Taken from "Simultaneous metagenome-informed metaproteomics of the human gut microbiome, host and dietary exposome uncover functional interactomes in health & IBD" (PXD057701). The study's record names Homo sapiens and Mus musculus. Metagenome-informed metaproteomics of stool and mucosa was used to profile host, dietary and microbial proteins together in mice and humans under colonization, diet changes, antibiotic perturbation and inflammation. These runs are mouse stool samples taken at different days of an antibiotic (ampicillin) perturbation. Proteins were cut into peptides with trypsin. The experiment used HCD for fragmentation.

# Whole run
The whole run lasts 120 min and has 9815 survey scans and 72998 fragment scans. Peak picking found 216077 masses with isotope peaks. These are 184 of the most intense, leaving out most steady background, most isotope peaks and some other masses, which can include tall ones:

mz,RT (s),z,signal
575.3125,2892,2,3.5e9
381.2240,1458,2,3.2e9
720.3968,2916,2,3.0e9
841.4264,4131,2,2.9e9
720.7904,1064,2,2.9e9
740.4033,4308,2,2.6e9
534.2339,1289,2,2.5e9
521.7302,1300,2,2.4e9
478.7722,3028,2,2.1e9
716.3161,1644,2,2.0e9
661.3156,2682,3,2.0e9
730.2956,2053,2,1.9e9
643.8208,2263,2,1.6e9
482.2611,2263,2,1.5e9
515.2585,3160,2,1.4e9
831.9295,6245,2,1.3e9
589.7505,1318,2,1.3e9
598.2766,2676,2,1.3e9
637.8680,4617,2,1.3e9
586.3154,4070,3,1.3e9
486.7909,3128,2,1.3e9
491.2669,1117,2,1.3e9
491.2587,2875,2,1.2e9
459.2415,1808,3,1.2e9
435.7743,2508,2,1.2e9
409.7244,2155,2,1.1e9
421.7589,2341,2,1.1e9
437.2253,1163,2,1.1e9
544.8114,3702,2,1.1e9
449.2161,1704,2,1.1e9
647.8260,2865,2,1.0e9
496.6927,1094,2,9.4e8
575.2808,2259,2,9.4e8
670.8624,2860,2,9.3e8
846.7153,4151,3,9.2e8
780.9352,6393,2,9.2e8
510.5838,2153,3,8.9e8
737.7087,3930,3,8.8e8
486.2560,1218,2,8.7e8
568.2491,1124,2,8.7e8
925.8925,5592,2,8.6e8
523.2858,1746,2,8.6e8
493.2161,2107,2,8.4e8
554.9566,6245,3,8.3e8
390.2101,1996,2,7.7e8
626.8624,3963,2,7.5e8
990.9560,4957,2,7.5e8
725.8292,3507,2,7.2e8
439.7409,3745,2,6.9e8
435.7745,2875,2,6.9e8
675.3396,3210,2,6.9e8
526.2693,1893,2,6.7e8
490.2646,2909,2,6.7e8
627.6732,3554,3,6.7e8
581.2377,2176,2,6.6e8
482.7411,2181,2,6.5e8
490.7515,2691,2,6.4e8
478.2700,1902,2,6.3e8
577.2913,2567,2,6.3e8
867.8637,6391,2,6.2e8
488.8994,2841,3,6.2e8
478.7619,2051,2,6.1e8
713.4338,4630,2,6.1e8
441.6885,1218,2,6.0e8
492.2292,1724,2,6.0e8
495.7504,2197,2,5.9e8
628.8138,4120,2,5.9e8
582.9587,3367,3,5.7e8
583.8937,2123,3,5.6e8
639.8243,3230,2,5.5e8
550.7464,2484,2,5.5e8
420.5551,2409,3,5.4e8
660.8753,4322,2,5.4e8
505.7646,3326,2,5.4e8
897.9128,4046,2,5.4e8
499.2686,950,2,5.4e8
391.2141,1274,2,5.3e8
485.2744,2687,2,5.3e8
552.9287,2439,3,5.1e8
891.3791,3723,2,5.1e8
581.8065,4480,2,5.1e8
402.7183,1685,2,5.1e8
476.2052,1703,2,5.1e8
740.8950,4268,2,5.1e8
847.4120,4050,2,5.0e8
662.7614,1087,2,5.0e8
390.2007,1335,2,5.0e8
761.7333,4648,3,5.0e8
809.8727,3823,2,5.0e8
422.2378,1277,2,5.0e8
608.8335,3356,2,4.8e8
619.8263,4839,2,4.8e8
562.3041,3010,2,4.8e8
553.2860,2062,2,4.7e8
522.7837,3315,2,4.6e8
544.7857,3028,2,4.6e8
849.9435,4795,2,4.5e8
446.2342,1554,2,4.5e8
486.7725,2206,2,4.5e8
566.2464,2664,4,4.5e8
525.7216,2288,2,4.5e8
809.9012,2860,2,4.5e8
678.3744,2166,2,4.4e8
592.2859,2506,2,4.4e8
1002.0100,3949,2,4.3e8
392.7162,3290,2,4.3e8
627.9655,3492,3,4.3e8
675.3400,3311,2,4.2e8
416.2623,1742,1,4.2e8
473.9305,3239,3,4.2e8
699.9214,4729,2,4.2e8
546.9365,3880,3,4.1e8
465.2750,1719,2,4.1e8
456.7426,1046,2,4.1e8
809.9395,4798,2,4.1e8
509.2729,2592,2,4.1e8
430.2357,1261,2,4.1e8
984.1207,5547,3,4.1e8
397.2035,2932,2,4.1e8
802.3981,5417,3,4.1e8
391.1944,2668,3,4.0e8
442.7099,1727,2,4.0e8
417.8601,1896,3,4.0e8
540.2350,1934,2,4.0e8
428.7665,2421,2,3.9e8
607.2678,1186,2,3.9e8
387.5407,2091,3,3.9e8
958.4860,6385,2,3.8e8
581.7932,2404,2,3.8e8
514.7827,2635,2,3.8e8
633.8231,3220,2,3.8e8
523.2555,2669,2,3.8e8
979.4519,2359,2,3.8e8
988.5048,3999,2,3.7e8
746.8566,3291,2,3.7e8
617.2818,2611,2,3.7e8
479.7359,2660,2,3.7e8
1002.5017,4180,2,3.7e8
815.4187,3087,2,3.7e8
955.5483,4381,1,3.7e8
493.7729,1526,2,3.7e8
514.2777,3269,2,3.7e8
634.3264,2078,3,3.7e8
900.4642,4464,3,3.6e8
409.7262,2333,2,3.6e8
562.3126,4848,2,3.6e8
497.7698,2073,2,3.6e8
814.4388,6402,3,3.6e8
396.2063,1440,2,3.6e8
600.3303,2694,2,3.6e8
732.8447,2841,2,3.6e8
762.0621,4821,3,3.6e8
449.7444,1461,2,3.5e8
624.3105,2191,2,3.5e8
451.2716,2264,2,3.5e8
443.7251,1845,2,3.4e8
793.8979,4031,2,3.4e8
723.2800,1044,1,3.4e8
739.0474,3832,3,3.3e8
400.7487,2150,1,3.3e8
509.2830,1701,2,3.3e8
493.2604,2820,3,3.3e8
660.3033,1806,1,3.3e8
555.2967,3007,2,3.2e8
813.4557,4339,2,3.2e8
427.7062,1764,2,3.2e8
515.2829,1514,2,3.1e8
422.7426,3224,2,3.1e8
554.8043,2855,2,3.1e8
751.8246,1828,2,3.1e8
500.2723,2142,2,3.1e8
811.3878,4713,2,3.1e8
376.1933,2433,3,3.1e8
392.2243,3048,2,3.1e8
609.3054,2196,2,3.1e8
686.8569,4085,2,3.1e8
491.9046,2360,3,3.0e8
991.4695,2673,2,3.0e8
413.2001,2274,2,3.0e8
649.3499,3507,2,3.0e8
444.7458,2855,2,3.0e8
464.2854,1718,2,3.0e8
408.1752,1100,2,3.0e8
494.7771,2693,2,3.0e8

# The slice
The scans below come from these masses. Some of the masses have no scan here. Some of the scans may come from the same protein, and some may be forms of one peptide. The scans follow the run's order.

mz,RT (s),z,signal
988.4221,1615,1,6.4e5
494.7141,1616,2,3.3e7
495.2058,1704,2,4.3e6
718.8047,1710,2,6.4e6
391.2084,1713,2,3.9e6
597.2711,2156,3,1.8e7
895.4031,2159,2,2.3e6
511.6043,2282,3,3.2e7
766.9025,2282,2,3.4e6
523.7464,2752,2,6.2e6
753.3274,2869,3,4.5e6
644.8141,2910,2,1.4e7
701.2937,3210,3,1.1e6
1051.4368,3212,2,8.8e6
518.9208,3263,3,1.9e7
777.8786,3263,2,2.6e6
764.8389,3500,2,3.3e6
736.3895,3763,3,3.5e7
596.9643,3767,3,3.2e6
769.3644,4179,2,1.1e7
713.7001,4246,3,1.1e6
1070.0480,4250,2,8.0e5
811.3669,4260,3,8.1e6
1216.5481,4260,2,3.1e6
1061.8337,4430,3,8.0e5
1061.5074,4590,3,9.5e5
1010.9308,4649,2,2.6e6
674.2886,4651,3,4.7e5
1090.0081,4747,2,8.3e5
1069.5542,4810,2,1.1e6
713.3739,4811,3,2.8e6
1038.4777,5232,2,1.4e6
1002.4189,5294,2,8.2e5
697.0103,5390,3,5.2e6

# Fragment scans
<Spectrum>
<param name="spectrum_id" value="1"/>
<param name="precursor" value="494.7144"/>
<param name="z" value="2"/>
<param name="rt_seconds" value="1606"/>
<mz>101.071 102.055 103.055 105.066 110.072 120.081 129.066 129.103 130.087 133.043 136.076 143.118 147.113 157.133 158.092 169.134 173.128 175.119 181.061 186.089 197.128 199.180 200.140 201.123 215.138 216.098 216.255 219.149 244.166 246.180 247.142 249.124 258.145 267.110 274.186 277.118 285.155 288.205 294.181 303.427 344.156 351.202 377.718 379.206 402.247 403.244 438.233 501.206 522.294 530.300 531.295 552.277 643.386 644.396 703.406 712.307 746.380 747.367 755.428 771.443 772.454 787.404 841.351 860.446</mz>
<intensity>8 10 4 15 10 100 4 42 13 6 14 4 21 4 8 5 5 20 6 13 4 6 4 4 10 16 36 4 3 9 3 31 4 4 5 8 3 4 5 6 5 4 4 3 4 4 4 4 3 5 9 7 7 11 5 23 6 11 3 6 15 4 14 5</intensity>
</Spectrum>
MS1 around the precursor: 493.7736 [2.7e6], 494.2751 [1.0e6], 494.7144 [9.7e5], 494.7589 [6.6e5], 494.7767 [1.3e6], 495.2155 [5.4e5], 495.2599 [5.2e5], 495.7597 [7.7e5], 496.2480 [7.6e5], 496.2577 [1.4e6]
Plausible peptides:
1. FEC[+57.0215]NSGFK (very high)
Marked peaks: imm. F = 120.081 | y1-H2O = 129.103 | a2 = 249.124 | y6 = 712.307 | y1 = 147.113 | y7 = 841.351 | y1-NH3 = 130.087 | imm. E = 102.055 | b2 = 277.118 | y5 = 552.277 | imm. C(cam) = 133.043 | y2 = 294.181 | y3 = 351.202 | y4 = 438.233

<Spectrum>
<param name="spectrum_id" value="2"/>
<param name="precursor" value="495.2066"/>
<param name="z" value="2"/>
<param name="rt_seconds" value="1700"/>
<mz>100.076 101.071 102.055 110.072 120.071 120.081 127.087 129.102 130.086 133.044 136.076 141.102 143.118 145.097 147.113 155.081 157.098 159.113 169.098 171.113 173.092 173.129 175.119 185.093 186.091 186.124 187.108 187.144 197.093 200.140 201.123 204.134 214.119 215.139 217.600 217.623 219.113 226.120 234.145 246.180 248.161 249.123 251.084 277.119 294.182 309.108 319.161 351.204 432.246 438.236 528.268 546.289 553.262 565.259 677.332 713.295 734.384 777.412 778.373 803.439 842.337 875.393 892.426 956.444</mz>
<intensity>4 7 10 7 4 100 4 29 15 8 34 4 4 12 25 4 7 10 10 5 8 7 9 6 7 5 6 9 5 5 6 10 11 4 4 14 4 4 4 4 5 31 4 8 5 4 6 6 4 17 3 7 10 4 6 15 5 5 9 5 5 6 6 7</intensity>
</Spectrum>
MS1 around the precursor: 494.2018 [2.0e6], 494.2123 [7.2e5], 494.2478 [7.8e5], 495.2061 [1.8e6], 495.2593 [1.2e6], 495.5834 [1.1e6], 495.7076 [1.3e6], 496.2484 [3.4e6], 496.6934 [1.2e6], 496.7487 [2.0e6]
Compared with scan 1, the neutral mass is about 0.98 Da heavier. Shared peaks include that scan's b2, y1, y2, y3 and y4. Shifted by that mass: scan 1's y5 to 553.262, y6 to 713.295, y7 to 842.337.
Plausible peptides:
1. FEC[+57.0215]N[+0.9840]SGFK (very high)
Marked peaks: imm. F = 120.081 | a2 = 249.123 | y1-H2O = 129.102 | y1 = 147.113 | y4 = 438.236 | y6 = 713.295 | y1-NH3 = 130.086 | imm. E = 102.055 | y5 = 553.262 | b2 = 277.119 | imm. C(cam) = 133.044 | y3 = 351.204 | y7 = 842.337 | y2 = 294.182

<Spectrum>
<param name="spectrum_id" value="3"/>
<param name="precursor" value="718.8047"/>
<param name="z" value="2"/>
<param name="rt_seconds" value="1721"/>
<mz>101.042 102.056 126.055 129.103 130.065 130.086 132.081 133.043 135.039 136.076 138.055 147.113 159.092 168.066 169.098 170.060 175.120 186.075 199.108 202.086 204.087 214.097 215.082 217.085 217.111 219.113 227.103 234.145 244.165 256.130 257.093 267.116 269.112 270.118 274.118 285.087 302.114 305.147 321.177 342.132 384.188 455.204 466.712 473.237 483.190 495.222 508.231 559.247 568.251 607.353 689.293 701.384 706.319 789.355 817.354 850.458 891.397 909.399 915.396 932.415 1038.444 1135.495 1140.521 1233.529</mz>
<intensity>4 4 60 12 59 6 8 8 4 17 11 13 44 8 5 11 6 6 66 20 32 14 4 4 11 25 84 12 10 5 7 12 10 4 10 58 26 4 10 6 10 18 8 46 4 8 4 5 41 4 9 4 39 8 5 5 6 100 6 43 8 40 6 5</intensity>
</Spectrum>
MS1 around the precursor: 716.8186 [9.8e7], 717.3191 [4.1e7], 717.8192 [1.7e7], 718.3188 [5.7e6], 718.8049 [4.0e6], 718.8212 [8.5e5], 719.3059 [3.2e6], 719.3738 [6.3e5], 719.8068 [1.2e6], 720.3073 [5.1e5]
Plausible peptides:
1. WDPEPN[+203.0794]C[+57.0215]TSK (high)
Marked peaks: y6 = 909.399 | imm. W = 159.092 | y8(2+) = 568.251 | y8 = 1135.495 | b2 = 302.114 | y6(2+) = 455.204 | y1 = 147.113 | y2 = 234.145 | y1-H2O = 129.103 | a2 = 274.118 | y4 = 495.222 | y7 = 1038.444 | imm. C(cam) = 133.043 | y6-H2O = 891.397 | y1-NH3 = 130.086 | int(DPE) = 342.132 | y8-H2O(2+) = 559.247 | imm. E = 102.056

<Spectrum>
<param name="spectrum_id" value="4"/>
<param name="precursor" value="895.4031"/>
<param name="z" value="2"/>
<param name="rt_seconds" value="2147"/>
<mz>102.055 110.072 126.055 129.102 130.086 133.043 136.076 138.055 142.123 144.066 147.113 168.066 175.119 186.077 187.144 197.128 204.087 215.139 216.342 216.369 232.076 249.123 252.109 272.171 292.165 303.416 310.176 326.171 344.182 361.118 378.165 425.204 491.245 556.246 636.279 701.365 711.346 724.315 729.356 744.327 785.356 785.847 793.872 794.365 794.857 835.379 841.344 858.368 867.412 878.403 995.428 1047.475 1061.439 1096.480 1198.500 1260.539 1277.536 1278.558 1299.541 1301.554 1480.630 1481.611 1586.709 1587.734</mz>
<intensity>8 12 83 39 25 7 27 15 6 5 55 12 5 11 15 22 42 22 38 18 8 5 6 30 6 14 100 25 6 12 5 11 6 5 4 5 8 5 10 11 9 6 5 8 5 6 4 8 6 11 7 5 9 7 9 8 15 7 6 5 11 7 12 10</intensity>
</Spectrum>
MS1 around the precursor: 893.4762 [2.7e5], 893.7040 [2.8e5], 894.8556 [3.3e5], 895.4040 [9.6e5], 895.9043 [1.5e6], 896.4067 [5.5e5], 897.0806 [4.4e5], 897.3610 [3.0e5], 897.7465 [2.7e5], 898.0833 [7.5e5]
Plausible peptides:
1. LTEFTHN[+203.0794]STMDYK (high)
Marked peaks: y2 = 310.176 | y1 = 147.113 | y1-H2O = 129.102 | imm. Y = 136.076 | y1-NH3 = 130.086 | b3-H2O = 326.171 | b2 = 215.139 | b2-H2O = 197.128 | a2 = 187.144 | imm. H = 110.072 | y6 = 744.327 | y3 = 425.204 | b11 = 1480.630 | b6 = 729.356 | y8 = 1198.500 | y7 = 1061.439 | imm. E = 102.055 | b6-H2O = 711.346 | y2-H2O = 292.165 | b3 = 344.182 | b4 = 491.245 | y9 = 1299.541 | int(FT) = 249.123 | int(TEF) = 378.165 | y4 = 556.246 | a6 = 701.365

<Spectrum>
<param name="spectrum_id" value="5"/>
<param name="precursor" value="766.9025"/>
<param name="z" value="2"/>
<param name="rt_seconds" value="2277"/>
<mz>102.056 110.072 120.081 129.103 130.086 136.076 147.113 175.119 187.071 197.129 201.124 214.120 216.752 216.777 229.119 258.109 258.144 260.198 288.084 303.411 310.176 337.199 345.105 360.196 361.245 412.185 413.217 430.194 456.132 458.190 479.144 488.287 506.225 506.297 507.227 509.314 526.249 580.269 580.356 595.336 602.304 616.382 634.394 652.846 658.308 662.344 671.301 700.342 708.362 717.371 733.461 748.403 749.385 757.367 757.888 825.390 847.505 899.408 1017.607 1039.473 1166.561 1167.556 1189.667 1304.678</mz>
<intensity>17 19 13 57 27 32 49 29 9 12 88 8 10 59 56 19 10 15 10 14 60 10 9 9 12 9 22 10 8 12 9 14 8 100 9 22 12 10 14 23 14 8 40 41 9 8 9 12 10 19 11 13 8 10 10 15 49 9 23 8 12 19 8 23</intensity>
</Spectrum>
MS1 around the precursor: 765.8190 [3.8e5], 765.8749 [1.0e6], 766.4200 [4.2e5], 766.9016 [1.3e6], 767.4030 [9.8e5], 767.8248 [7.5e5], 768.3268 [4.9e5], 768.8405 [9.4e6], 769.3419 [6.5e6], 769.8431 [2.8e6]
Plausible peptides:
1. VEN[+0.9840]GDGINVKPVYK (high)
2. VEN[+0.9840]GDGLNVKPVYK (very low)
Leucine and isoleucine cannot be told apart here.
Marked peaks for the leading candidate: y4 = 506.297 | a2 = 201.124 | y2 = 310.176 | y1-H2O = 129.103 | b2 = 229.119 | y7 = 847.505 | y1 = 147.113 | y12(2+) = 652.846 | y5 = 634.394 | imm. Y = 136.076 | y1-NH3 = 130.086 | y9 = 1017.607 | y12 = 1304.678 | y11(2+) = 595.336 | y9(2+) = 509.314 | y13(2+) = 717.371 | imm. E = 102.056 | y4-H2O = 488.287 | int(PV) = 197.129 | y6 = 733.461 | y13-H2O(2+) = 708.362 | int(N[+0.9840]GD) = 288.084 | precursor-H2O(2+) = 757.888 | int(N[+0.9840]GDG) = 345.105 | b9 = 899.408 | int(NV) = 214.120 | y11 = 1189.667

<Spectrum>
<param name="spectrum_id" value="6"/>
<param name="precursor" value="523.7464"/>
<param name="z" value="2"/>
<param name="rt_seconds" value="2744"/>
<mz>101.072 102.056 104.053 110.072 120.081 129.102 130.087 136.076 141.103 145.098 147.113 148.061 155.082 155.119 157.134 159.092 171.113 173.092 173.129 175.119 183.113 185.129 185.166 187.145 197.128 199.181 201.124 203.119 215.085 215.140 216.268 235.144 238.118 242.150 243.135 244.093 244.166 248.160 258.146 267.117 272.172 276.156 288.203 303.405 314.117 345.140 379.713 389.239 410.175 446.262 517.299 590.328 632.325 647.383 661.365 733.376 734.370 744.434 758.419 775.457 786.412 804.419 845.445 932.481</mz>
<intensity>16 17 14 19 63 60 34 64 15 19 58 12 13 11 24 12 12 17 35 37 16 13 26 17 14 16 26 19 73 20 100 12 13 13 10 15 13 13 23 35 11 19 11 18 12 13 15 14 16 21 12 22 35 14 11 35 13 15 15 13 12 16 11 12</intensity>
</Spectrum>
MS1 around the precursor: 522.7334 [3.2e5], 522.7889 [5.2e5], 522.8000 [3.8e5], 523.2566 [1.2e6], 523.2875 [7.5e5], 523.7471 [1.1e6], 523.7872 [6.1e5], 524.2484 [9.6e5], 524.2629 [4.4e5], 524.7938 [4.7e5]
Plausible peptides:
1. C[+39.9949]VATDQLEK (moderate)
Marked peaks: a2 = 215.085 | y1-H2O = 129.102 | y1 = 147.113 | y5 = 632.325 | y6 = 733.376 | y1-NH3 = 130.087 | y2-H2O = 258.146 | y2 = 276.156 | imm. E = 102.056 | y7 = 804.419 | imm. Q = 101.072 | y3 = 389.239 | int(TDQ) = 345.140 | y7-H2O = 786.412 | y4 = 517.299 | b3 = 314.117

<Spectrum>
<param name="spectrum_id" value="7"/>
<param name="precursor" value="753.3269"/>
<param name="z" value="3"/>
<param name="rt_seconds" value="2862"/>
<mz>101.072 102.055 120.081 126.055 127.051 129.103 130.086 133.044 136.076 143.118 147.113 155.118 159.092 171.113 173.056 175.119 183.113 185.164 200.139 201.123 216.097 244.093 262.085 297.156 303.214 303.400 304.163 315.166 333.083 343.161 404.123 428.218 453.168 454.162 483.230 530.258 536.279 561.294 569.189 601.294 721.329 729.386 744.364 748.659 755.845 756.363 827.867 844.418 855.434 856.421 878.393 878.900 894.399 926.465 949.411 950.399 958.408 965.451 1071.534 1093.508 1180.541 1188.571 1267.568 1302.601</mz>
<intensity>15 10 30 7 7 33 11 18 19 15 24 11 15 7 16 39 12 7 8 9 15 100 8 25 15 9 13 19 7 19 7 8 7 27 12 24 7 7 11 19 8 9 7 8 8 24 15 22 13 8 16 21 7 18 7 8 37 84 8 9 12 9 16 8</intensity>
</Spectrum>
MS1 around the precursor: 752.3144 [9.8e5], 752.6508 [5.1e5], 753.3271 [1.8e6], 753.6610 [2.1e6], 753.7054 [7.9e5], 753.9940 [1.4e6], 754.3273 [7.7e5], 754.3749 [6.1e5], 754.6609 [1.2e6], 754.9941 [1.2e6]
Plausible peptides:
1. GDAVC[+57.0215]TGSGWSSQPFC[+57.0215]EEKR (very high)
Marked peaks: b3 = 244.093 | y7 = 965.451 | y1 = 175.119 | y16(2+) = 958.408 | imm. F = 120.081 | y15(2+) iso1 = 878.900 | a4 = 315.166 | b4 = 343.161 | imm. C(cam) = 133.044 | y15(2+) = 878.393 | y10 = 1267.568 | b2 = 173.056 | imm. W = 159.092 | a3 = 216.097 | int(AV-CO) = 143.118 | y14(2+) = 827.867 | y2 = 303.214 | imm. Q = 101.072 | y9 = 1180.541 | y7(2+) = 483.230 | imm. E = 102.055 | y8 = 1093.508 | y5 = 721.329 | int(C[+57.0215]T) = 262.085 | y12(2+) = 755.845 | y4 = 561.294 | y16-H2O(2+) = 949.411 | int(AV) = 171.113

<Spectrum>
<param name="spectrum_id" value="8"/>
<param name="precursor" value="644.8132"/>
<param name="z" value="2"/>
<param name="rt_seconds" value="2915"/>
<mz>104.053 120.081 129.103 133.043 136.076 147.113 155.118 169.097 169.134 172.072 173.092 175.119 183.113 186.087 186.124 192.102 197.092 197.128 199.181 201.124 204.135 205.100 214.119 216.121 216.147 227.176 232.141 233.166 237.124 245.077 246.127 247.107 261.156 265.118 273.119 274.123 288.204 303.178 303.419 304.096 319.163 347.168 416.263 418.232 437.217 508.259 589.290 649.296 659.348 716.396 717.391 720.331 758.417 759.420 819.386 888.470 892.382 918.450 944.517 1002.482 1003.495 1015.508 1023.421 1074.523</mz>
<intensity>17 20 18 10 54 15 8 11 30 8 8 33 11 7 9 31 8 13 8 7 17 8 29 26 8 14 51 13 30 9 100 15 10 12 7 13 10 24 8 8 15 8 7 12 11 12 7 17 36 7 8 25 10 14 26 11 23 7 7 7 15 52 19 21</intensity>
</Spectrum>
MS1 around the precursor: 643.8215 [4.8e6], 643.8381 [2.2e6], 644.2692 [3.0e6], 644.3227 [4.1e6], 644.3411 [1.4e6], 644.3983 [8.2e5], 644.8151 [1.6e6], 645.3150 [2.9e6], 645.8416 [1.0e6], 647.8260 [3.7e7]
Plausible peptides:
1. C[+57.0215]LPVTELEN[+0.9840]GR (very high)
Marked peaks: a2 = 246.127 | y9 = 1015.508 | y2 = 232.141 | y1 = 175.119 | y7 = 819.386 | b2 = 274.123 | y9(2+) = 508.259 | a1 = 133.043 | y3 = 347.168 | y8 = 918.450 | y5 = 589.290

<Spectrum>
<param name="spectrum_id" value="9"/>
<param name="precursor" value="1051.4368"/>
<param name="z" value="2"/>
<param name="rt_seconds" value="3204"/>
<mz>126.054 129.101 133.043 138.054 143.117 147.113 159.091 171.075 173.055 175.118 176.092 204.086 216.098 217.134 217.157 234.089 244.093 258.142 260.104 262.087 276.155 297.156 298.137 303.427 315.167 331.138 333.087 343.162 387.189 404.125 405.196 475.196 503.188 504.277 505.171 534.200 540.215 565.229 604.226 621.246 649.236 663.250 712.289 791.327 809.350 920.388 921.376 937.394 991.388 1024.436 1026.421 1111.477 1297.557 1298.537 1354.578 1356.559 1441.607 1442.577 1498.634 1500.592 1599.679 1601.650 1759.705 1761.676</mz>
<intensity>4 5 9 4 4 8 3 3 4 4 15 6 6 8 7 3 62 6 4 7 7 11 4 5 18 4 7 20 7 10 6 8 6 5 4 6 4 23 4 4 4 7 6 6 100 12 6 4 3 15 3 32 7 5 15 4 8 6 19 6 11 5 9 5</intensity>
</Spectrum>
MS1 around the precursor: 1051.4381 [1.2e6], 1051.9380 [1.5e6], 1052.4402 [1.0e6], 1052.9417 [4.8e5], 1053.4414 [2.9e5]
Against scan 7, this peptide measures about 156.10 Da lighter. Shared peaks include scan 7's b2, b3 and b4. Shifted by that mass: scan 7's y2 to 147.113 (y1 here), y4 to 405.196 (y3 here), y5 to 565.229 (y4 here), y7 to 809.350 (y6 here), y8 to 937.394 (y7 here).
Plausible peptides:
1. GDAVC[+57.0215]TGSGWSSQPFC[+57.0215]EEK (very high)
Marked peaks: y6 = 809.350 | b3 = 244.093 | y9 = 1111.477 | y4 = 565.229 | b4 = 343.162 | y13 = 1498.634 | a4 = 315.167 | y8 = 1024.436 | y11 = 1354.578 | y7-NH3 = 920.388 | y14 = 1599.679 | y15 = 1759.705 | imm. C(cam) = 133.043 | y12 = 1441.607 | y1 = 147.113 | a5 = 475.196 | y10 = 1297.557 | y3-H2O = 387.189 | int(PFC[+57.0215]EE) = 663.250 | y2 = 276.155 | int(C[+57.0215]T) = 262.087 | a3 = 216.098 | y2-H2O = 258.142 | int(PFC[+57.0215]E) = 534.200 | y5 = 712.289 | y3 = 405.196 | y6-H2O = 791.327 | y16-NH3(2+) = 921.376 | b5 = 503.188 | y1-H2O = 129.101 | int(SGW) = 331.138 | y7 = 937.394 | b2 = 173.055 | b10 = 991.388 | int(C[+57.0215]T-CO) = 234.089 | imm. W = 159.091

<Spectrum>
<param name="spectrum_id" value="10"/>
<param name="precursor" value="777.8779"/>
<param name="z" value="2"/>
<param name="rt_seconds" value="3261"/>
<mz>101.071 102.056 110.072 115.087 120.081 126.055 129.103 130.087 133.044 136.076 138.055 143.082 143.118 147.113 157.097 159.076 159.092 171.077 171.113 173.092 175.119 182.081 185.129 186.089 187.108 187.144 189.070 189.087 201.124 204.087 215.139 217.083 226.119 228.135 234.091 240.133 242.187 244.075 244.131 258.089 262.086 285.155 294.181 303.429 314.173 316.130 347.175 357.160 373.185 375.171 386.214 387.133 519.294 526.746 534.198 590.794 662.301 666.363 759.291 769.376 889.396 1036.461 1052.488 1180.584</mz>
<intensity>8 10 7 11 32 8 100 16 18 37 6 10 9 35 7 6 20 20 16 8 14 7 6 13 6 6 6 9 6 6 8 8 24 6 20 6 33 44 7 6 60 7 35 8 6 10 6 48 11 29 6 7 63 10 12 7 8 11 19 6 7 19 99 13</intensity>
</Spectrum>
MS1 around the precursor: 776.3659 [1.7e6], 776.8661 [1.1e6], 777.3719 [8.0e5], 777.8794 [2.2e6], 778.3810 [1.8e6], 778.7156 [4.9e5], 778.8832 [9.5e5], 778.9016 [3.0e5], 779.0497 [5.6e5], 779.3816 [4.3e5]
Plausible peptides:
1. C[+57.0215]TLKPC[+57.0215]EFPQFK (very high)
Marked peaks: y1-H2O = 129.103 | y8 = 1052.488 | y4 = 519.294 | b2 = 262.086 | b3-H2O = 357.160 | b2-H2O = 244.075 | y2 = 294.181 | y1 = 147.113 | int(LK) = 242.187 | imm. F = 120.081 | b3 = 375.171 | int(PQ) = 226.119 | a2 = 234.091 | b8 = 1036.461 | a1 = 133.044 | y1-NH3 = 130.087 | y9 = 1180.584 | int(PC[+57.0215]EF) = 534.198 | y5 = 666.363 | int(FPQ) = 373.185 | imm. E = 102.056 | y8(2+) = 526.746 | int(TL) = 215.139 | imm. Q = 101.071 | b7 = 889.396 | y9(2+) = 590.794 | int(PC[+57.0215]E) = 387.133 | int(PC[+57.0215]) = 258.089 | int(TL-CO) = 187.144 | a3 = 347.175

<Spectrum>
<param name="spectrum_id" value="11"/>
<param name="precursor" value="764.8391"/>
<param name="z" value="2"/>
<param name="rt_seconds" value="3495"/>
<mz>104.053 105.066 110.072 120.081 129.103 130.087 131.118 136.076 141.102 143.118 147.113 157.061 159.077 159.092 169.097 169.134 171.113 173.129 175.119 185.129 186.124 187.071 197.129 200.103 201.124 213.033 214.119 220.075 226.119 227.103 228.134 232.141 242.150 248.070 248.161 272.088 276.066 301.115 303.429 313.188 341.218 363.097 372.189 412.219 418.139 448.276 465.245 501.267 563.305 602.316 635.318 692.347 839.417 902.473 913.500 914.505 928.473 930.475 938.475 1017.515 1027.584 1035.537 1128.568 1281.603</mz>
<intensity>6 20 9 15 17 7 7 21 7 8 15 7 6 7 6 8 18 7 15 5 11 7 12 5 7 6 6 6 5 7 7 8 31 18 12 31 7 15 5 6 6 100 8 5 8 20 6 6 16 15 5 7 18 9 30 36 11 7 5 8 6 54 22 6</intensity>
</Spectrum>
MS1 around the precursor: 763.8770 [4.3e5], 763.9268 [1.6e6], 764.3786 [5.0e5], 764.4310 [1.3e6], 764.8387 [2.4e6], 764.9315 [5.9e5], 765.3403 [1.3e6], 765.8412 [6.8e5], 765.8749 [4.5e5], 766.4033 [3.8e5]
Plausible peptides:
1. SC[+57.0215]DMPVFEN[+0.9840]SITK (very high)
Marked peaks: b3 = 363.097 | y9 = 1035.537 | y4 = 448.276 | b2 = 248.070 | y7 = 839.417 | y1-H2O = 129.103 | y5 = 563.305 | y1 = 147.113 | imm. F = 120.081 | y2 = 248.161 | y1-NH3 = 130.087 | y6 = 692.347 | a2 = 220.075 | imm. M = 104.053 | y11 = 1281.603 | y8 = 938.475

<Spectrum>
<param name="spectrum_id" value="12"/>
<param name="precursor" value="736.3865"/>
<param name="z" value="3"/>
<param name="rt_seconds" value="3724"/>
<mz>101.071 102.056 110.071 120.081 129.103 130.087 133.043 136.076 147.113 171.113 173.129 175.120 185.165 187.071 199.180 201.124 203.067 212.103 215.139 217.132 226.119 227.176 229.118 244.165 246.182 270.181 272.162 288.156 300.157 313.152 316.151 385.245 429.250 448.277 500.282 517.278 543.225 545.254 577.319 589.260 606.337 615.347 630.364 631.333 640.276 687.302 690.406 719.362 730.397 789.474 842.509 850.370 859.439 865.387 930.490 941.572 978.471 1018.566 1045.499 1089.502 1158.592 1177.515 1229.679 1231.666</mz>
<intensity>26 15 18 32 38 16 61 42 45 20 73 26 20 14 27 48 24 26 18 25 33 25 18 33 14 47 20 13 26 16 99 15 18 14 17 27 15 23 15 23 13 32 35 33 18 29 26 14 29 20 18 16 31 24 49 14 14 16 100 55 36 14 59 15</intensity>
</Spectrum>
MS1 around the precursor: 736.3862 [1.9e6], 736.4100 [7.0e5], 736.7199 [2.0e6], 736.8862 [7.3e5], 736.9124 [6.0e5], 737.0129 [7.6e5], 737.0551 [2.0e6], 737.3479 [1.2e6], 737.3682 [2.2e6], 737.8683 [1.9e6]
Plausible peptides:
1. TSC[+57.0215]PPPPQIPNTQVIETTVK (very high)
Marked peaks: imm. C(cam) = 133.043 | y11 = 1229.679 | y1 = 147.113 | y1-H2O = 129.103 | y11(2+) = 615.347 | y6 = 690.406 | imm. Q = 101.071 | b8 = 865.387 | y7 = 789.474 | b6 = 640.276 | y1-NH3 = 130.087 | y5 = 577.319 | b5 = 543.225 | imm. E = 102.056 | y4 = 448.277 | y2 = 246.182 | b9 = 978.471 | y11-H2O(2+) = 606.337

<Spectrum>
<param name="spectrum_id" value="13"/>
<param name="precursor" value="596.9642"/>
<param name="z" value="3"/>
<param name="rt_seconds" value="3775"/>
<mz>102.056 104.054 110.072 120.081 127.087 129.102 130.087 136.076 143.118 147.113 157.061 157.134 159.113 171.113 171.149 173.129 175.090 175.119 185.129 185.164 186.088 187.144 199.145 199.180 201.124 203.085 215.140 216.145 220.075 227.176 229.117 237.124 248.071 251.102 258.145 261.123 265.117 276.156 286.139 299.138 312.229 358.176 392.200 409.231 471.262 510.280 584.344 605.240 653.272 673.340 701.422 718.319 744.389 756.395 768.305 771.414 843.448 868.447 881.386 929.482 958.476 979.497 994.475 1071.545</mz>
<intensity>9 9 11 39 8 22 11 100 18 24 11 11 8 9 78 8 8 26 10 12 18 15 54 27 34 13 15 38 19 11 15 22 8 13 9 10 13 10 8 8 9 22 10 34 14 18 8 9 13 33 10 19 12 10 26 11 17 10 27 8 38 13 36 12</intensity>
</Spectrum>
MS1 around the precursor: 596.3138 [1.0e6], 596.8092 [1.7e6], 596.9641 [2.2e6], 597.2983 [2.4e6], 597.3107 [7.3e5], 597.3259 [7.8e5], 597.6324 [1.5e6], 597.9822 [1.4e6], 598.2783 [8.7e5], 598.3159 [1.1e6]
Plausible peptides:
1. C[+57.0215]SPPYILN[+0.9840]GIYTPHR (very high)
Marked peaks: imm. Y = 136.076 | y8 = 958.476 | y3 = 409.231 | y5 = 673.340 | y1 = 175.119 | int(PPY) = 358.176 | a2 = 220.075 | b6 = 718.319 | y4 = 510.280 | y7 = 843.448 | int(PPYI) = 471.262 | imm. H = 110.072 | y13(2+) = 771.414 | b5 = 605.240 | int(LN[+0.9840]G) = 286.139 | b2 = 248.071 | int(PPYIL) = 584.344

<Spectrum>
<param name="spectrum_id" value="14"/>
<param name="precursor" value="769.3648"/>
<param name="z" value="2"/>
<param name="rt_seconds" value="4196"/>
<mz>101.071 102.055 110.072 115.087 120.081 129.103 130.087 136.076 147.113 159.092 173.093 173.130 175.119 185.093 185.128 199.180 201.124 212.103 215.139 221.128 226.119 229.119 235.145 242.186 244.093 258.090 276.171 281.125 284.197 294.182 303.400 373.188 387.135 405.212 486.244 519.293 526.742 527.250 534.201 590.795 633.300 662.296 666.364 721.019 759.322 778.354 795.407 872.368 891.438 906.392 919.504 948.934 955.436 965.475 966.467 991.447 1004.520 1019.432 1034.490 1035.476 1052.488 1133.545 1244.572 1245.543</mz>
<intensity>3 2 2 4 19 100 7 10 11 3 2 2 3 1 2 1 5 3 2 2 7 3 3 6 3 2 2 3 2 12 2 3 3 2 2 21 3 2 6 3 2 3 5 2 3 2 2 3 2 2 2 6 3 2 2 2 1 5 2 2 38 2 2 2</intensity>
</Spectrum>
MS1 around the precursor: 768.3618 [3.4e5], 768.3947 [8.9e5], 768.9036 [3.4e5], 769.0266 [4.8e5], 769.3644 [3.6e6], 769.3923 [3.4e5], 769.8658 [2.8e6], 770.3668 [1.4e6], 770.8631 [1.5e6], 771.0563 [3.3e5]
Against scan 10, the neutral mass is about 17.03 Da lighter. Recurring here: scan 10's y1, y2, y4, y5, y8 and y9(2+). Moved by the same mass: scan 10's b7 to 872.368, b8 to 1019.432.
Plausible peptides:
1. C[+39.9949]TLKPC[+57.0215]EFPQFK (moderate)
Marked peaks: y1-H2O = 129.103 | y8 = 1052.488 | y4 = 519.293 | imm. F = 120.081 | y2 = 294.182 | y1 = 147.113 | y1-NH3 = 130.087 | int(PC[+57.0215]EF) = 534.201 | b8 = 1019.432 | y5 = 666.364 | y7 = 955.436 | int(PC[+57.0215]E) = 387.135 | int(FPQ) = 373.188 | y9(2+) = 590.795 | imm. Q = 101.071 | b7 = 872.368 | y6 = 795.407 | y2-H2O = 276.171 | imm. E = 102.055 | y3-NH3 = 405.212 | b4 = 486.244

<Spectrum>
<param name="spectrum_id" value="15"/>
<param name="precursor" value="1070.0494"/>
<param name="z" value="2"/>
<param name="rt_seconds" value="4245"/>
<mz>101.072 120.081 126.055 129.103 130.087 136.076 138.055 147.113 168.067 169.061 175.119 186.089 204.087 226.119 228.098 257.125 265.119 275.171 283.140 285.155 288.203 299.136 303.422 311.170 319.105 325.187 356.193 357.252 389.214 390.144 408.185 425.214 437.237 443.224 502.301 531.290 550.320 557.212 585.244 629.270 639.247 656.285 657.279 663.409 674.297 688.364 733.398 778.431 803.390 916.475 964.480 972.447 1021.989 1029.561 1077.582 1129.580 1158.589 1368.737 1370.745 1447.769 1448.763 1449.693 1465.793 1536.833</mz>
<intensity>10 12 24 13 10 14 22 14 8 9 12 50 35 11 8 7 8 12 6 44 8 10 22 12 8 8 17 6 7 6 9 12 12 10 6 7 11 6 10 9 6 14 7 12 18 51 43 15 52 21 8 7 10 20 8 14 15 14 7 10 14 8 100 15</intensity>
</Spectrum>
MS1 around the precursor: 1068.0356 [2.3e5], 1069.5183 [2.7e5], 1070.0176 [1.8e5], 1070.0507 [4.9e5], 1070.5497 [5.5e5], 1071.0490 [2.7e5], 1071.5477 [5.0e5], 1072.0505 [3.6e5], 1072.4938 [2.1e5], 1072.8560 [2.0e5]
Plausible peptides:
1. GQVASC[+57.0215]APPLEILN[+0.9840]GEINGAK (very high)
Marked peaks: y14 = 1465.793 | y8 = 803.390 | y7 = 688.364 | b2 = 186.089 | b3 = 285.155 | y14(2+) = 733.398 | y9 = 916.475 | y10 = 1029.561 | b7 = 674.297 | b4 = 356.193 | y11 = 1158.589 | y15 = 1536.833 | b7-H2O = 656.285 | y13 = 1368.737 | y1 = 147.113 | y14-NH3 = 1448.763 | y1-H2O = 129.103 | y3 = 275.171 | int(PPLE) = 437.237 | int(PPLEIL) = 663.409 | b5-H2O = 425.214 | int(PPLEI) = 550.320 | b5 = 443.224 | y14-H2O = 1447.769 | imm. Q = 101.072 | y1-NH3 = 130.087 | b6-H2O = 585.244 | b2-NH3 = 169.061 | int(ASC[+57.0215]) = 319.105 | y4 = 389.214 | int(ASC[+57.0215]A) = 390.144 | y5 = 502.301

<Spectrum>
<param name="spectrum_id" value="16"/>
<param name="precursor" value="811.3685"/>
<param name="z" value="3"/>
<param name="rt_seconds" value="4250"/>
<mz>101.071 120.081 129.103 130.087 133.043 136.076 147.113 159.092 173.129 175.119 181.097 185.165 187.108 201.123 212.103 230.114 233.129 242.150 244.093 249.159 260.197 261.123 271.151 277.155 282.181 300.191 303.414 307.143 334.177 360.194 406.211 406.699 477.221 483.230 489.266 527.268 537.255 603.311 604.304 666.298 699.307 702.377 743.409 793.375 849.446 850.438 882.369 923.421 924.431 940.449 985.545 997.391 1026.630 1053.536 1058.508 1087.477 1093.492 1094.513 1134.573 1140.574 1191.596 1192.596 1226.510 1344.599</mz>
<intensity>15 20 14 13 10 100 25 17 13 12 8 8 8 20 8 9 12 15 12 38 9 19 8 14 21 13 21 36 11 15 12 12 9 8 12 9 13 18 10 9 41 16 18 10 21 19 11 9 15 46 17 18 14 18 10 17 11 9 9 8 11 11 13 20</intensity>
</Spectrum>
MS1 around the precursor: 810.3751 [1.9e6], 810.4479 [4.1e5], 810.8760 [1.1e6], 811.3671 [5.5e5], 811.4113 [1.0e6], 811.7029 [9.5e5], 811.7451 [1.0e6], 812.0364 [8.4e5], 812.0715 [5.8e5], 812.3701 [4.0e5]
Plausible peptides:
1. LSVLC[+57.0215]QDNYLTQDSEEMVC[+57.0215]K (very high)
Marked peaks: imm. Y = 136.076 | y2 = 307.143 | y1 = 147.113 | b3-H2O = 282.181 | b2 = 201.123 | y8 = 997.391 | imm. Q = 101.071 | y1-H2O = 129.103 | a2 = 173.129 | y1-NH3 = 130.087 | b3 = 300.191 | y10 = 1226.510 | y4 = 537.255 | y3 = 406.211 | y7 = 882.369 | b9 = 1093.492 | imm. C(cam) = 133.043 | y5 = 666.298

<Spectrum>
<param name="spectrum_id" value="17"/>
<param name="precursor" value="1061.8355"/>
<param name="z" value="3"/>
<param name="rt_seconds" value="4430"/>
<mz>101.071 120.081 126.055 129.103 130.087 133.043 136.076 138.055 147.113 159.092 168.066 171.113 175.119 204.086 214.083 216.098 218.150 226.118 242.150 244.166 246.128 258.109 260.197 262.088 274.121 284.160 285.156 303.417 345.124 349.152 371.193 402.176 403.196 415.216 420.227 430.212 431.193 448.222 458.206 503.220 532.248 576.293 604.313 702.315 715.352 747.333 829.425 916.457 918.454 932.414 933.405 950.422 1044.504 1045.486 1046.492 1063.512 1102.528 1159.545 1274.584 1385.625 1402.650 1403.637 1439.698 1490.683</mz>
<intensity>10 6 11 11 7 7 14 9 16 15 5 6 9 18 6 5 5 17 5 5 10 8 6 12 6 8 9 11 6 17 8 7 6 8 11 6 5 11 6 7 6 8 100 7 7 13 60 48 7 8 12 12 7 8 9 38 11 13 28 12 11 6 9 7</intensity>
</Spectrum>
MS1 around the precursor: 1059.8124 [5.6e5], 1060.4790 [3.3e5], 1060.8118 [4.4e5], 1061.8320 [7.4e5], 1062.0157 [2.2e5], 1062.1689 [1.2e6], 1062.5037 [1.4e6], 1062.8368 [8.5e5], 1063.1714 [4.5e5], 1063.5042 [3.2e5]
Plausible peptides:
1. QGYVTNTGEISGSITC[+57.0215]LQN[+0.9840]GWSPQPSC[+57.0215]IK (very high)
Marked peaks: y5 = 604.313 | y7 = 829.425 | y8 = 916.457 | b10 = 1063.512 | y11 = 1274.584 | b3 = 349.152 | int(PQ) = 226.118 | y1 = 147.113 | imm. W = 159.092 | imm. Y = 136.076 | b7-NH3 = 747.333 | y10 = 1159.545 | b9-NH3 = 933.405 | b9 = 950.422 | int(TC[+57.0215]) = 262.088 | y12-NH3 = 1385.625 | y3 = 420.227 | y9 = 1102.528 | b4 = 448.222 | y1-H2O = 129.103 | y12 = 1402.650 | a1 = 101.071 | int(C[+57.0215]L-CO) = 246.128 | b10-H2O iso1 = 1046.492 | b10-H2O = 1045.486 | y7(2+) = 415.216 | b9-H2O = 932.414 | imm. C(cam) = 133.043 | y6-NH3 = 715.352 | y1-NH3 = 130.087 | int(PSC[+57.0215]) = 345.124 | int(PSC[+57.0215]I) = 458.206 | y2 = 260.197 | b4-H2O = 430.212 | int(C[+57.0215]L) = 274.121 | int(TN) = 216.098 | b4-NH3 = 431.193 | int(LQ) = 242.150

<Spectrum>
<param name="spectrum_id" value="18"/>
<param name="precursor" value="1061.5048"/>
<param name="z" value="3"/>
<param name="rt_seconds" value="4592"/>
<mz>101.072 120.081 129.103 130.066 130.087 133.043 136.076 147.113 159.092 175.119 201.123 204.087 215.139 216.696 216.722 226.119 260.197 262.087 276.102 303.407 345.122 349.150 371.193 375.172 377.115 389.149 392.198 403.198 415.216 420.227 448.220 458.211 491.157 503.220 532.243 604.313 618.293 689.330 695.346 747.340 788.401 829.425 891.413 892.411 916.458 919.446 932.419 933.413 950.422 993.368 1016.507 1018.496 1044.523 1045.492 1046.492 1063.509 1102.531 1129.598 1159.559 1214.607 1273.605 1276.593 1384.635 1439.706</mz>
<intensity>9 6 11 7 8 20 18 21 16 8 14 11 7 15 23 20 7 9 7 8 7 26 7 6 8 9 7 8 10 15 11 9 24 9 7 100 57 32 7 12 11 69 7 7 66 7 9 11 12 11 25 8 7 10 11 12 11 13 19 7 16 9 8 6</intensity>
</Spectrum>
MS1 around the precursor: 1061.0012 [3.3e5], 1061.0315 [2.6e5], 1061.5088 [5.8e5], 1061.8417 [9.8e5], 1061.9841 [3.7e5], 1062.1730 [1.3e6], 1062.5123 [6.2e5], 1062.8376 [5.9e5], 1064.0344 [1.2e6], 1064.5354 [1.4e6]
Compared with scan 17, this peptide measures about 0.99 Da lighter. Recurring here: scan 17's y2, y3, y5, y7, y7(2+), y8, y9 and y10. Shifted by that mass: scan 17's y11 to 1273.605.
Plausible peptides:
1. QGYVTNTGEISGSITC[+57.0215]LQNGWSPQPSC[+57.0215]IK (high)
Marked peaks: y5 = 604.313 | y7 = 829.425 | y8 = 916.458 | b3 = 349.150 | y1 = 147.113 | int(PQ) = 226.119 | imm. C(cam) = 133.043 | y10 = 1159.559 | imm. Y = 136.076 | imm. W = 159.092 | y11 = 1273.605 | y3 = 420.227 | int(VT) = 201.123 | b9 = 950.422 | b10 = 1063.509 | y9 = 1102.531 | y1-H2O = 129.103 | b4 = 448.220 | b10-H2O iso1 = 1046.492 | b10-H2O = 1045.492 | y7(2+) = 415.216 | int(PSC[+57.0215]I) = 458.211 | int(TC[+57.0215]) = 262.087 | a1 = 101.072 | b9-H2O = 932.419 | b13-H2O = 1276.593 | y1-NH3 = 130.087 | y3-NH3 = 403.198 | y12-NH3 = 1384.635 | int(IT) = 215.139 | y2 = 260.197 | b5-NH3 = 532.243 | int(PSC[+57.0215]) = 345.122 | int(ITC[+57.0215]) = 375.172

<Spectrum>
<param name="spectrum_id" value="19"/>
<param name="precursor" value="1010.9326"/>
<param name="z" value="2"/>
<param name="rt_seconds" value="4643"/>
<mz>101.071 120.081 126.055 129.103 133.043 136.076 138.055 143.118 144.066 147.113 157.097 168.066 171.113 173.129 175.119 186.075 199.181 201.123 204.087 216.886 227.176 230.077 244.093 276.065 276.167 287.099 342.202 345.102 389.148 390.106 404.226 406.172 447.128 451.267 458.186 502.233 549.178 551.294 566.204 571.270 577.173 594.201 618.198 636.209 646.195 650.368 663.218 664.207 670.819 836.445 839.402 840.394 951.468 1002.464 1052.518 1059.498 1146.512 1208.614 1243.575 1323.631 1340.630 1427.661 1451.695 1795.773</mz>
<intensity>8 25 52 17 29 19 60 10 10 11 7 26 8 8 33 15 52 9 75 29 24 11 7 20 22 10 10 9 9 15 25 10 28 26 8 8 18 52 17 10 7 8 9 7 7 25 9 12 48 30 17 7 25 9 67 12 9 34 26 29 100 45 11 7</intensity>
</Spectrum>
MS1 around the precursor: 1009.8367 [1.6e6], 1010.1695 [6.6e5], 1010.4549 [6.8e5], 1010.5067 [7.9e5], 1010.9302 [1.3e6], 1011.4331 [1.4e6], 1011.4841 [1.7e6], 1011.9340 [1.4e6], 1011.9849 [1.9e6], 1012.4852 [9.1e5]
Plausible peptides:
1. C[+57.0215]DNGFSPPSGYSWDYLR (very high)
Marked peaks: y11 = 1340.630 | y11(2+) = 670.819 | y12 = 1427.661 | y1 = 175.119 | a1 = 133.043 | b4 = 447.128 | y10 = 1243.575 | y3 = 451.267 | imm. F = 120.081 | b2 = 276.065 | imm. Y = 136.076 | y6 = 839.402 | a5 = 566.204 | b3 = 390.106 | y8 = 1059.498 | b6-NH3 = 664.207 | int(DNG) = 287.099 | int(NGFS) = 406.172 | y9 = 1146.512 | b6-H2O = 663.218 | int(SWD) = 389.148 | y7 = 1002.464 | int(PPSGY) = 502.233 | b5 = 594.201 | b5-NH3 = 577.173

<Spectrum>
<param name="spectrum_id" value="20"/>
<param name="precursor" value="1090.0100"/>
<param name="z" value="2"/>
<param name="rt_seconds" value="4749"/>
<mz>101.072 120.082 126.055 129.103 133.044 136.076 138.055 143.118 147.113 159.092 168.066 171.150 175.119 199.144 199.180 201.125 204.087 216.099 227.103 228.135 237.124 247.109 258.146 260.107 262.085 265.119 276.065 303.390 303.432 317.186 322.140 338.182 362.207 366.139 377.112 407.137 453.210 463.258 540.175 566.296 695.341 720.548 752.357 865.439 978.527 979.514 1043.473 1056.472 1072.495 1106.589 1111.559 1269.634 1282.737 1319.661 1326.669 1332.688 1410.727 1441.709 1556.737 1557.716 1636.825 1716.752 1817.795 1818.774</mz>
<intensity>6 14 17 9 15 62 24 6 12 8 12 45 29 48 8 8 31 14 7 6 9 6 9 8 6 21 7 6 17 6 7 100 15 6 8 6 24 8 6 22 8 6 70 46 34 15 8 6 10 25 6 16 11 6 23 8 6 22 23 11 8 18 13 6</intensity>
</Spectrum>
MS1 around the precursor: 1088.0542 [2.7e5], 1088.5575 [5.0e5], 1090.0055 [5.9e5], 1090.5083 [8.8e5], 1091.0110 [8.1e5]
Plausible peptides:
1. VVYTC[+57.0215]DDGYQLLGEIDYR (very high)
Marked peaks: y2 = 338.182 | y6 = 752.357 | imm. Y = 136.076 | b2 = 199.144 | y7 = 865.439 | a2 = 171.150 | y8 = 978.527 | y1 = 175.119 | y9 = 1106.589 | y3 = 453.210 | y13 = 1556.737 | y11 = 1326.669 | y4 = 566.296 | y12 = 1441.709 | int(YT) = 265.119 | y14 = 1716.752 | y10 = 1269.634 | b3 = 362.207 | imm. C(cam) = 133.044 | y15 = 1817.795 | int(YT-CO) = 237.124 | y5 = 695.341 | int(TC[+57.0215]D) = 377.112 | b4 = 463.258 | int(C[+57.0215]D) = 276.065 | int(YT-H2O) = 247.109 | int(TC[+57.0215]) = 262.085 | int(YTC[+57.0215]D) = 540.175 | imm. Q = 101.072

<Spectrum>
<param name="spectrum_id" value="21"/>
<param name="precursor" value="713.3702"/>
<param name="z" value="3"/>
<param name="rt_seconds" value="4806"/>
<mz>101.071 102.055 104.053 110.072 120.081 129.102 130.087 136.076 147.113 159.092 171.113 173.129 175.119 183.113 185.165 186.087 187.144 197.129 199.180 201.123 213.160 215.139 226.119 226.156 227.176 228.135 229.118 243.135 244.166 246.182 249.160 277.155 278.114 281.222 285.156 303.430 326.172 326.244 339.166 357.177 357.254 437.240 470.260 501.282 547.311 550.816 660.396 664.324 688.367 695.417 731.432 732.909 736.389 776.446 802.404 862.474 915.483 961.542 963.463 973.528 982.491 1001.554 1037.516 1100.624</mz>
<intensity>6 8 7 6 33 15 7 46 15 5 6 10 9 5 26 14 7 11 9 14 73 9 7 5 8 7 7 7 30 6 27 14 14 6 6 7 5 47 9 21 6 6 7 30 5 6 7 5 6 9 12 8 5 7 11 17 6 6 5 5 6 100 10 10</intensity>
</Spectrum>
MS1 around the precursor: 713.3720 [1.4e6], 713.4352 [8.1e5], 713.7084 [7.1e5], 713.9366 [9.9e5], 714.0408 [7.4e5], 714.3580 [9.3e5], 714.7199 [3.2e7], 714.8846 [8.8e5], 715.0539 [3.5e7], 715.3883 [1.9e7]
Against scan 15, this peptide measures about 1.00 Da lighter. Recurring here: scan 15's b2, b3, y1 and y7. Shifted by that mass, divided by the ion's charge: scan 15's y8 to 802.404, y9 to 915.483, y14(2+) to 732.909.
Plausible peptides:
1. GQVASC[+57.0215]APPLEILNGEINGAK (high)
Marked peaks: y1-H2O = 129.102 | y1 = 147.113 | b2 = 186.087 | y2-NH3 = 201.123 | y8 = 802.404 | b4-NH3 = 339.166 | y14(2+) = 732.909 | imm. E = 102.055 | y1-NH3 = 130.087 | y9 = 915.483 | imm. Q = 101.071 | b3 = 285.156 | y7 = 688.367 | b10-H2O = 963.463

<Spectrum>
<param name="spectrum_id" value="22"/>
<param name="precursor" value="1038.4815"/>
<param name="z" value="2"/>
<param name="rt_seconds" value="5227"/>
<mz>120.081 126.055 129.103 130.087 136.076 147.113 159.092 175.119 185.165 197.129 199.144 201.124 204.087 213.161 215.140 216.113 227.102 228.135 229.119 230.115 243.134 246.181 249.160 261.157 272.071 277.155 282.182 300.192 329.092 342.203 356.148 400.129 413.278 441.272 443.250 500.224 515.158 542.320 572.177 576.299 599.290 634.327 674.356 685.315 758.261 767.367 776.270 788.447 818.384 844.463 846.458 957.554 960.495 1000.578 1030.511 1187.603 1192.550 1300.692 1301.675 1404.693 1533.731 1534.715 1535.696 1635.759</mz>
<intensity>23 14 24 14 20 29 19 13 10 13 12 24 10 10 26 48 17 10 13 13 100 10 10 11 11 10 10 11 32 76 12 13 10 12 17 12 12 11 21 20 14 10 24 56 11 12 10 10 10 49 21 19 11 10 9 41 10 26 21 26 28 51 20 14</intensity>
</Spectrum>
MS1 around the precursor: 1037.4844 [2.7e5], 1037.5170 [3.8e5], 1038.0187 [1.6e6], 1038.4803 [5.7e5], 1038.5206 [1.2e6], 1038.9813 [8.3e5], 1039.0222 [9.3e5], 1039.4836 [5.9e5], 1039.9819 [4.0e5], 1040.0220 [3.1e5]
Plausible peptides:
1. EC[+57.0215]GADGWIN[+0.9840]DIPLC[+57.0215]EVVK (high)
Marked peaks: y7 = 844.463 | y10 = 1187.603 | b3-H2O = 329.092 | y1 = 147.113 | y11 = 1300.692 | y1-H2O = 129.103 | b6-H2O = 572.177 | imm. W = 159.092 | y8 = 957.554 | int(PLC[+57.0215]EV) = 599.290 | y1-NH3 = 130.087 | b4-H2O = 400.129 | b5-H2O = 515.158 | b2-H2O = 272.071 | b7-H2O = 758.261 | b7 = 776.270 | y5 = 634.327 | y2 = 246.181

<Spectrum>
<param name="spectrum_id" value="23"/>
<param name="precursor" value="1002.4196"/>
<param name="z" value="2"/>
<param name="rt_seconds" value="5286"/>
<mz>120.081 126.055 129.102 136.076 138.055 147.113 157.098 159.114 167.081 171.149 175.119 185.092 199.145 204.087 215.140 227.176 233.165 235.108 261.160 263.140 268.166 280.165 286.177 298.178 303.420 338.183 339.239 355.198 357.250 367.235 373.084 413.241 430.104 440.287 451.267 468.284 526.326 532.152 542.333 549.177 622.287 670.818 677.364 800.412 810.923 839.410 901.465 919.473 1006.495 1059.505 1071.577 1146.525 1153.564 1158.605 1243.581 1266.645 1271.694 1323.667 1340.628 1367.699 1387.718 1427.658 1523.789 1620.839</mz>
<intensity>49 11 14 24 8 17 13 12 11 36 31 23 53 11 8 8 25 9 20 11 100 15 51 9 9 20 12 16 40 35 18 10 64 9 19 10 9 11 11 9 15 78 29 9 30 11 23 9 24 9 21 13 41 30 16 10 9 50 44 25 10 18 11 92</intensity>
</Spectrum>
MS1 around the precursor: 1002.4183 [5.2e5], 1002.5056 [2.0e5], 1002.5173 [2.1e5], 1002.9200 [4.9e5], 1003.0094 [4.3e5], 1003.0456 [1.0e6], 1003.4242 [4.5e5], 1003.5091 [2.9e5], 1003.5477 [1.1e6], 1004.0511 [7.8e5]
Against scan 19, the neutral mass is about 17.03 Da lighter. Recurring here: scan 19's y3, y6, y8, y9, y10, y11, y11(2+) and y12. Shifted by that mass: scan 19's b3 to 373.084, b4 to 430.104.
Plausible peptides:
1. C[+57.0215]DN[-17.0265]GFSPPSGYSWDYLR (moderate)
Marked peaks: y11(2+) = 670.818 | b4 = 430.104 | imm. F = 120.081 | y11 = 1340.628 | y1 = 175.119 | imm. Y = 136.076 | y3 = 451.267 | b3 = 373.084 | y12 = 1427.658 | y10 = 1243.581 | y10(2+) = 622.287 | y9 = 1146.525 | y6 = 839.410 | y8 = 1059.505

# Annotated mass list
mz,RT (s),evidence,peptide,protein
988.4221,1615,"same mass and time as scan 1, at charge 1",FEC[+57.0215]NSGFK,Cfh
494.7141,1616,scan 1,FEC[+57.0215]NSGFK,Cfh
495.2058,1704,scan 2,FEC[+57.0215]N[+0.9840]SGFK,Cfh
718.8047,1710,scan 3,WDPEPN[+203.0794]C[+57.0215]TSK,Cfh
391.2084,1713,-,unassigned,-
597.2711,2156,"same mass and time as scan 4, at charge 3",LTEFTHN[+203.0794]STMDYK,Cfh
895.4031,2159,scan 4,LTEFTHN[+203.0794]STMDYK,Cfh
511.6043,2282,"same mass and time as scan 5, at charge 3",VEN[+0.9840]GDGINVKPVYK,Cfh
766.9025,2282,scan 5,VEN[+0.9840]GDGINVKPVYK,Cfh
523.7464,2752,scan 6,C[+39.9949]VATDQLEK (uncertain),"Cfh, if the peptide is right"
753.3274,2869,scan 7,GDAVC[+57.0215]TGSGWSSQPFC[+57.0215]EEKR,Cfh
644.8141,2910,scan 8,C[+57.0215]LPVTELEN[+0.9840]GR,Cfh
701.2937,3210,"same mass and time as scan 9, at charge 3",GDAVC[+57.0215]TGSGWSSQPFC[+57.0215]EEK,Cfh
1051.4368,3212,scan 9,GDAVC[+57.0215]TGSGWSSQPFC[+57.0215]EEK,Cfh
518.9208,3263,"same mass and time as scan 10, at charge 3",C[+57.0215]TLKPC[+57.0215]EFPQFK,Cfh
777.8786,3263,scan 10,C[+57.0215]TLKPC[+57.0215]EFPQFK,Cfh
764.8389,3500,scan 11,SC[+57.0215]DMPVFEN[+0.9840]SITK,Cfh
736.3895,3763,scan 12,TSC[+57.0215]PPPPQIPNTQVIETTVK,Cfh
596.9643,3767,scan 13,C[+57.0215]SPPYILN[+0.9840]GIYTPHR,Cfh
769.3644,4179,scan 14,C[+39.9949]TLKPC[+57.0215]EFPQFK (uncertain),"Cfh, if the peptide is right"
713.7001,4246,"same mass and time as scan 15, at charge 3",GQVASC[+57.0215]APPLEILN[+0.9840]GEINGAK,Cfh
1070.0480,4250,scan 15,GQVASC[+57.0215]APPLEILN[+0.9840]GEINGAK,Cfh
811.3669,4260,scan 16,LSVLC[+57.0215]QDNYLTQDSEEMVC[+57.0215]K,Cfh
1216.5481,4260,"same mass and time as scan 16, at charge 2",LSVLC[+57.0215]QDNYLTQDSEEMVC[+57.0215]K,Cfh
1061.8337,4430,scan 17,QGYVTNTGEISGSITC[+57.0215]LQN[+0.9840]GWSPQPSC[+57.0215]IK,Cfh
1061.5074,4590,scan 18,QGYVTNTGEISGSITC[+57.0215]LQNGWSPQPSC[+57.0215]IK,Cfh
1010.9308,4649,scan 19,C[+57.0215]DNGFSPPSGYSWDYLR,Cfh
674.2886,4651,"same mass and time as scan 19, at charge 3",C[+57.0215]DNGFSPPSGYSWDYLR,Cfh
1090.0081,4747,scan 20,VVYTC[+57.0215]DDGYQLLGEIDYR,Cfh
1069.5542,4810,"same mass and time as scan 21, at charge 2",GQVASC[+57.0215]APPLEILNGEINGAK,Cfh
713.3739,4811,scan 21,GQVASC[+57.0215]APPLEILNGEINGAK,Cfh
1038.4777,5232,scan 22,EC[+57.0215]GADGWIN[+0.9840]DIPLC[+57.0215]EVVK,Cfh
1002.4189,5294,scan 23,C[+57.0215]DN[-17.0265]GFSPPSGYSWDYLR (uncertain),"Cfh, if the peptide is right"
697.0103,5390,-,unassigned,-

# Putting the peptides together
- Scans 1, 2, 3, 4, 5, 7, 8, 9, 10, 11, 12, 13, 15, 16, 17, 18, 19, 20, 21 and 22: 17 peptides of Complement factor H (Cfh, P06909, Mus musculus). These scans cover residues 110-156, 176-183, 215-228, 247-281, 320-331, 357-373, 479-520, 624-644, 767-779, 796-825 and 832-851 of its 1234 residues. Scans 6, 14 and 23 may belong here too.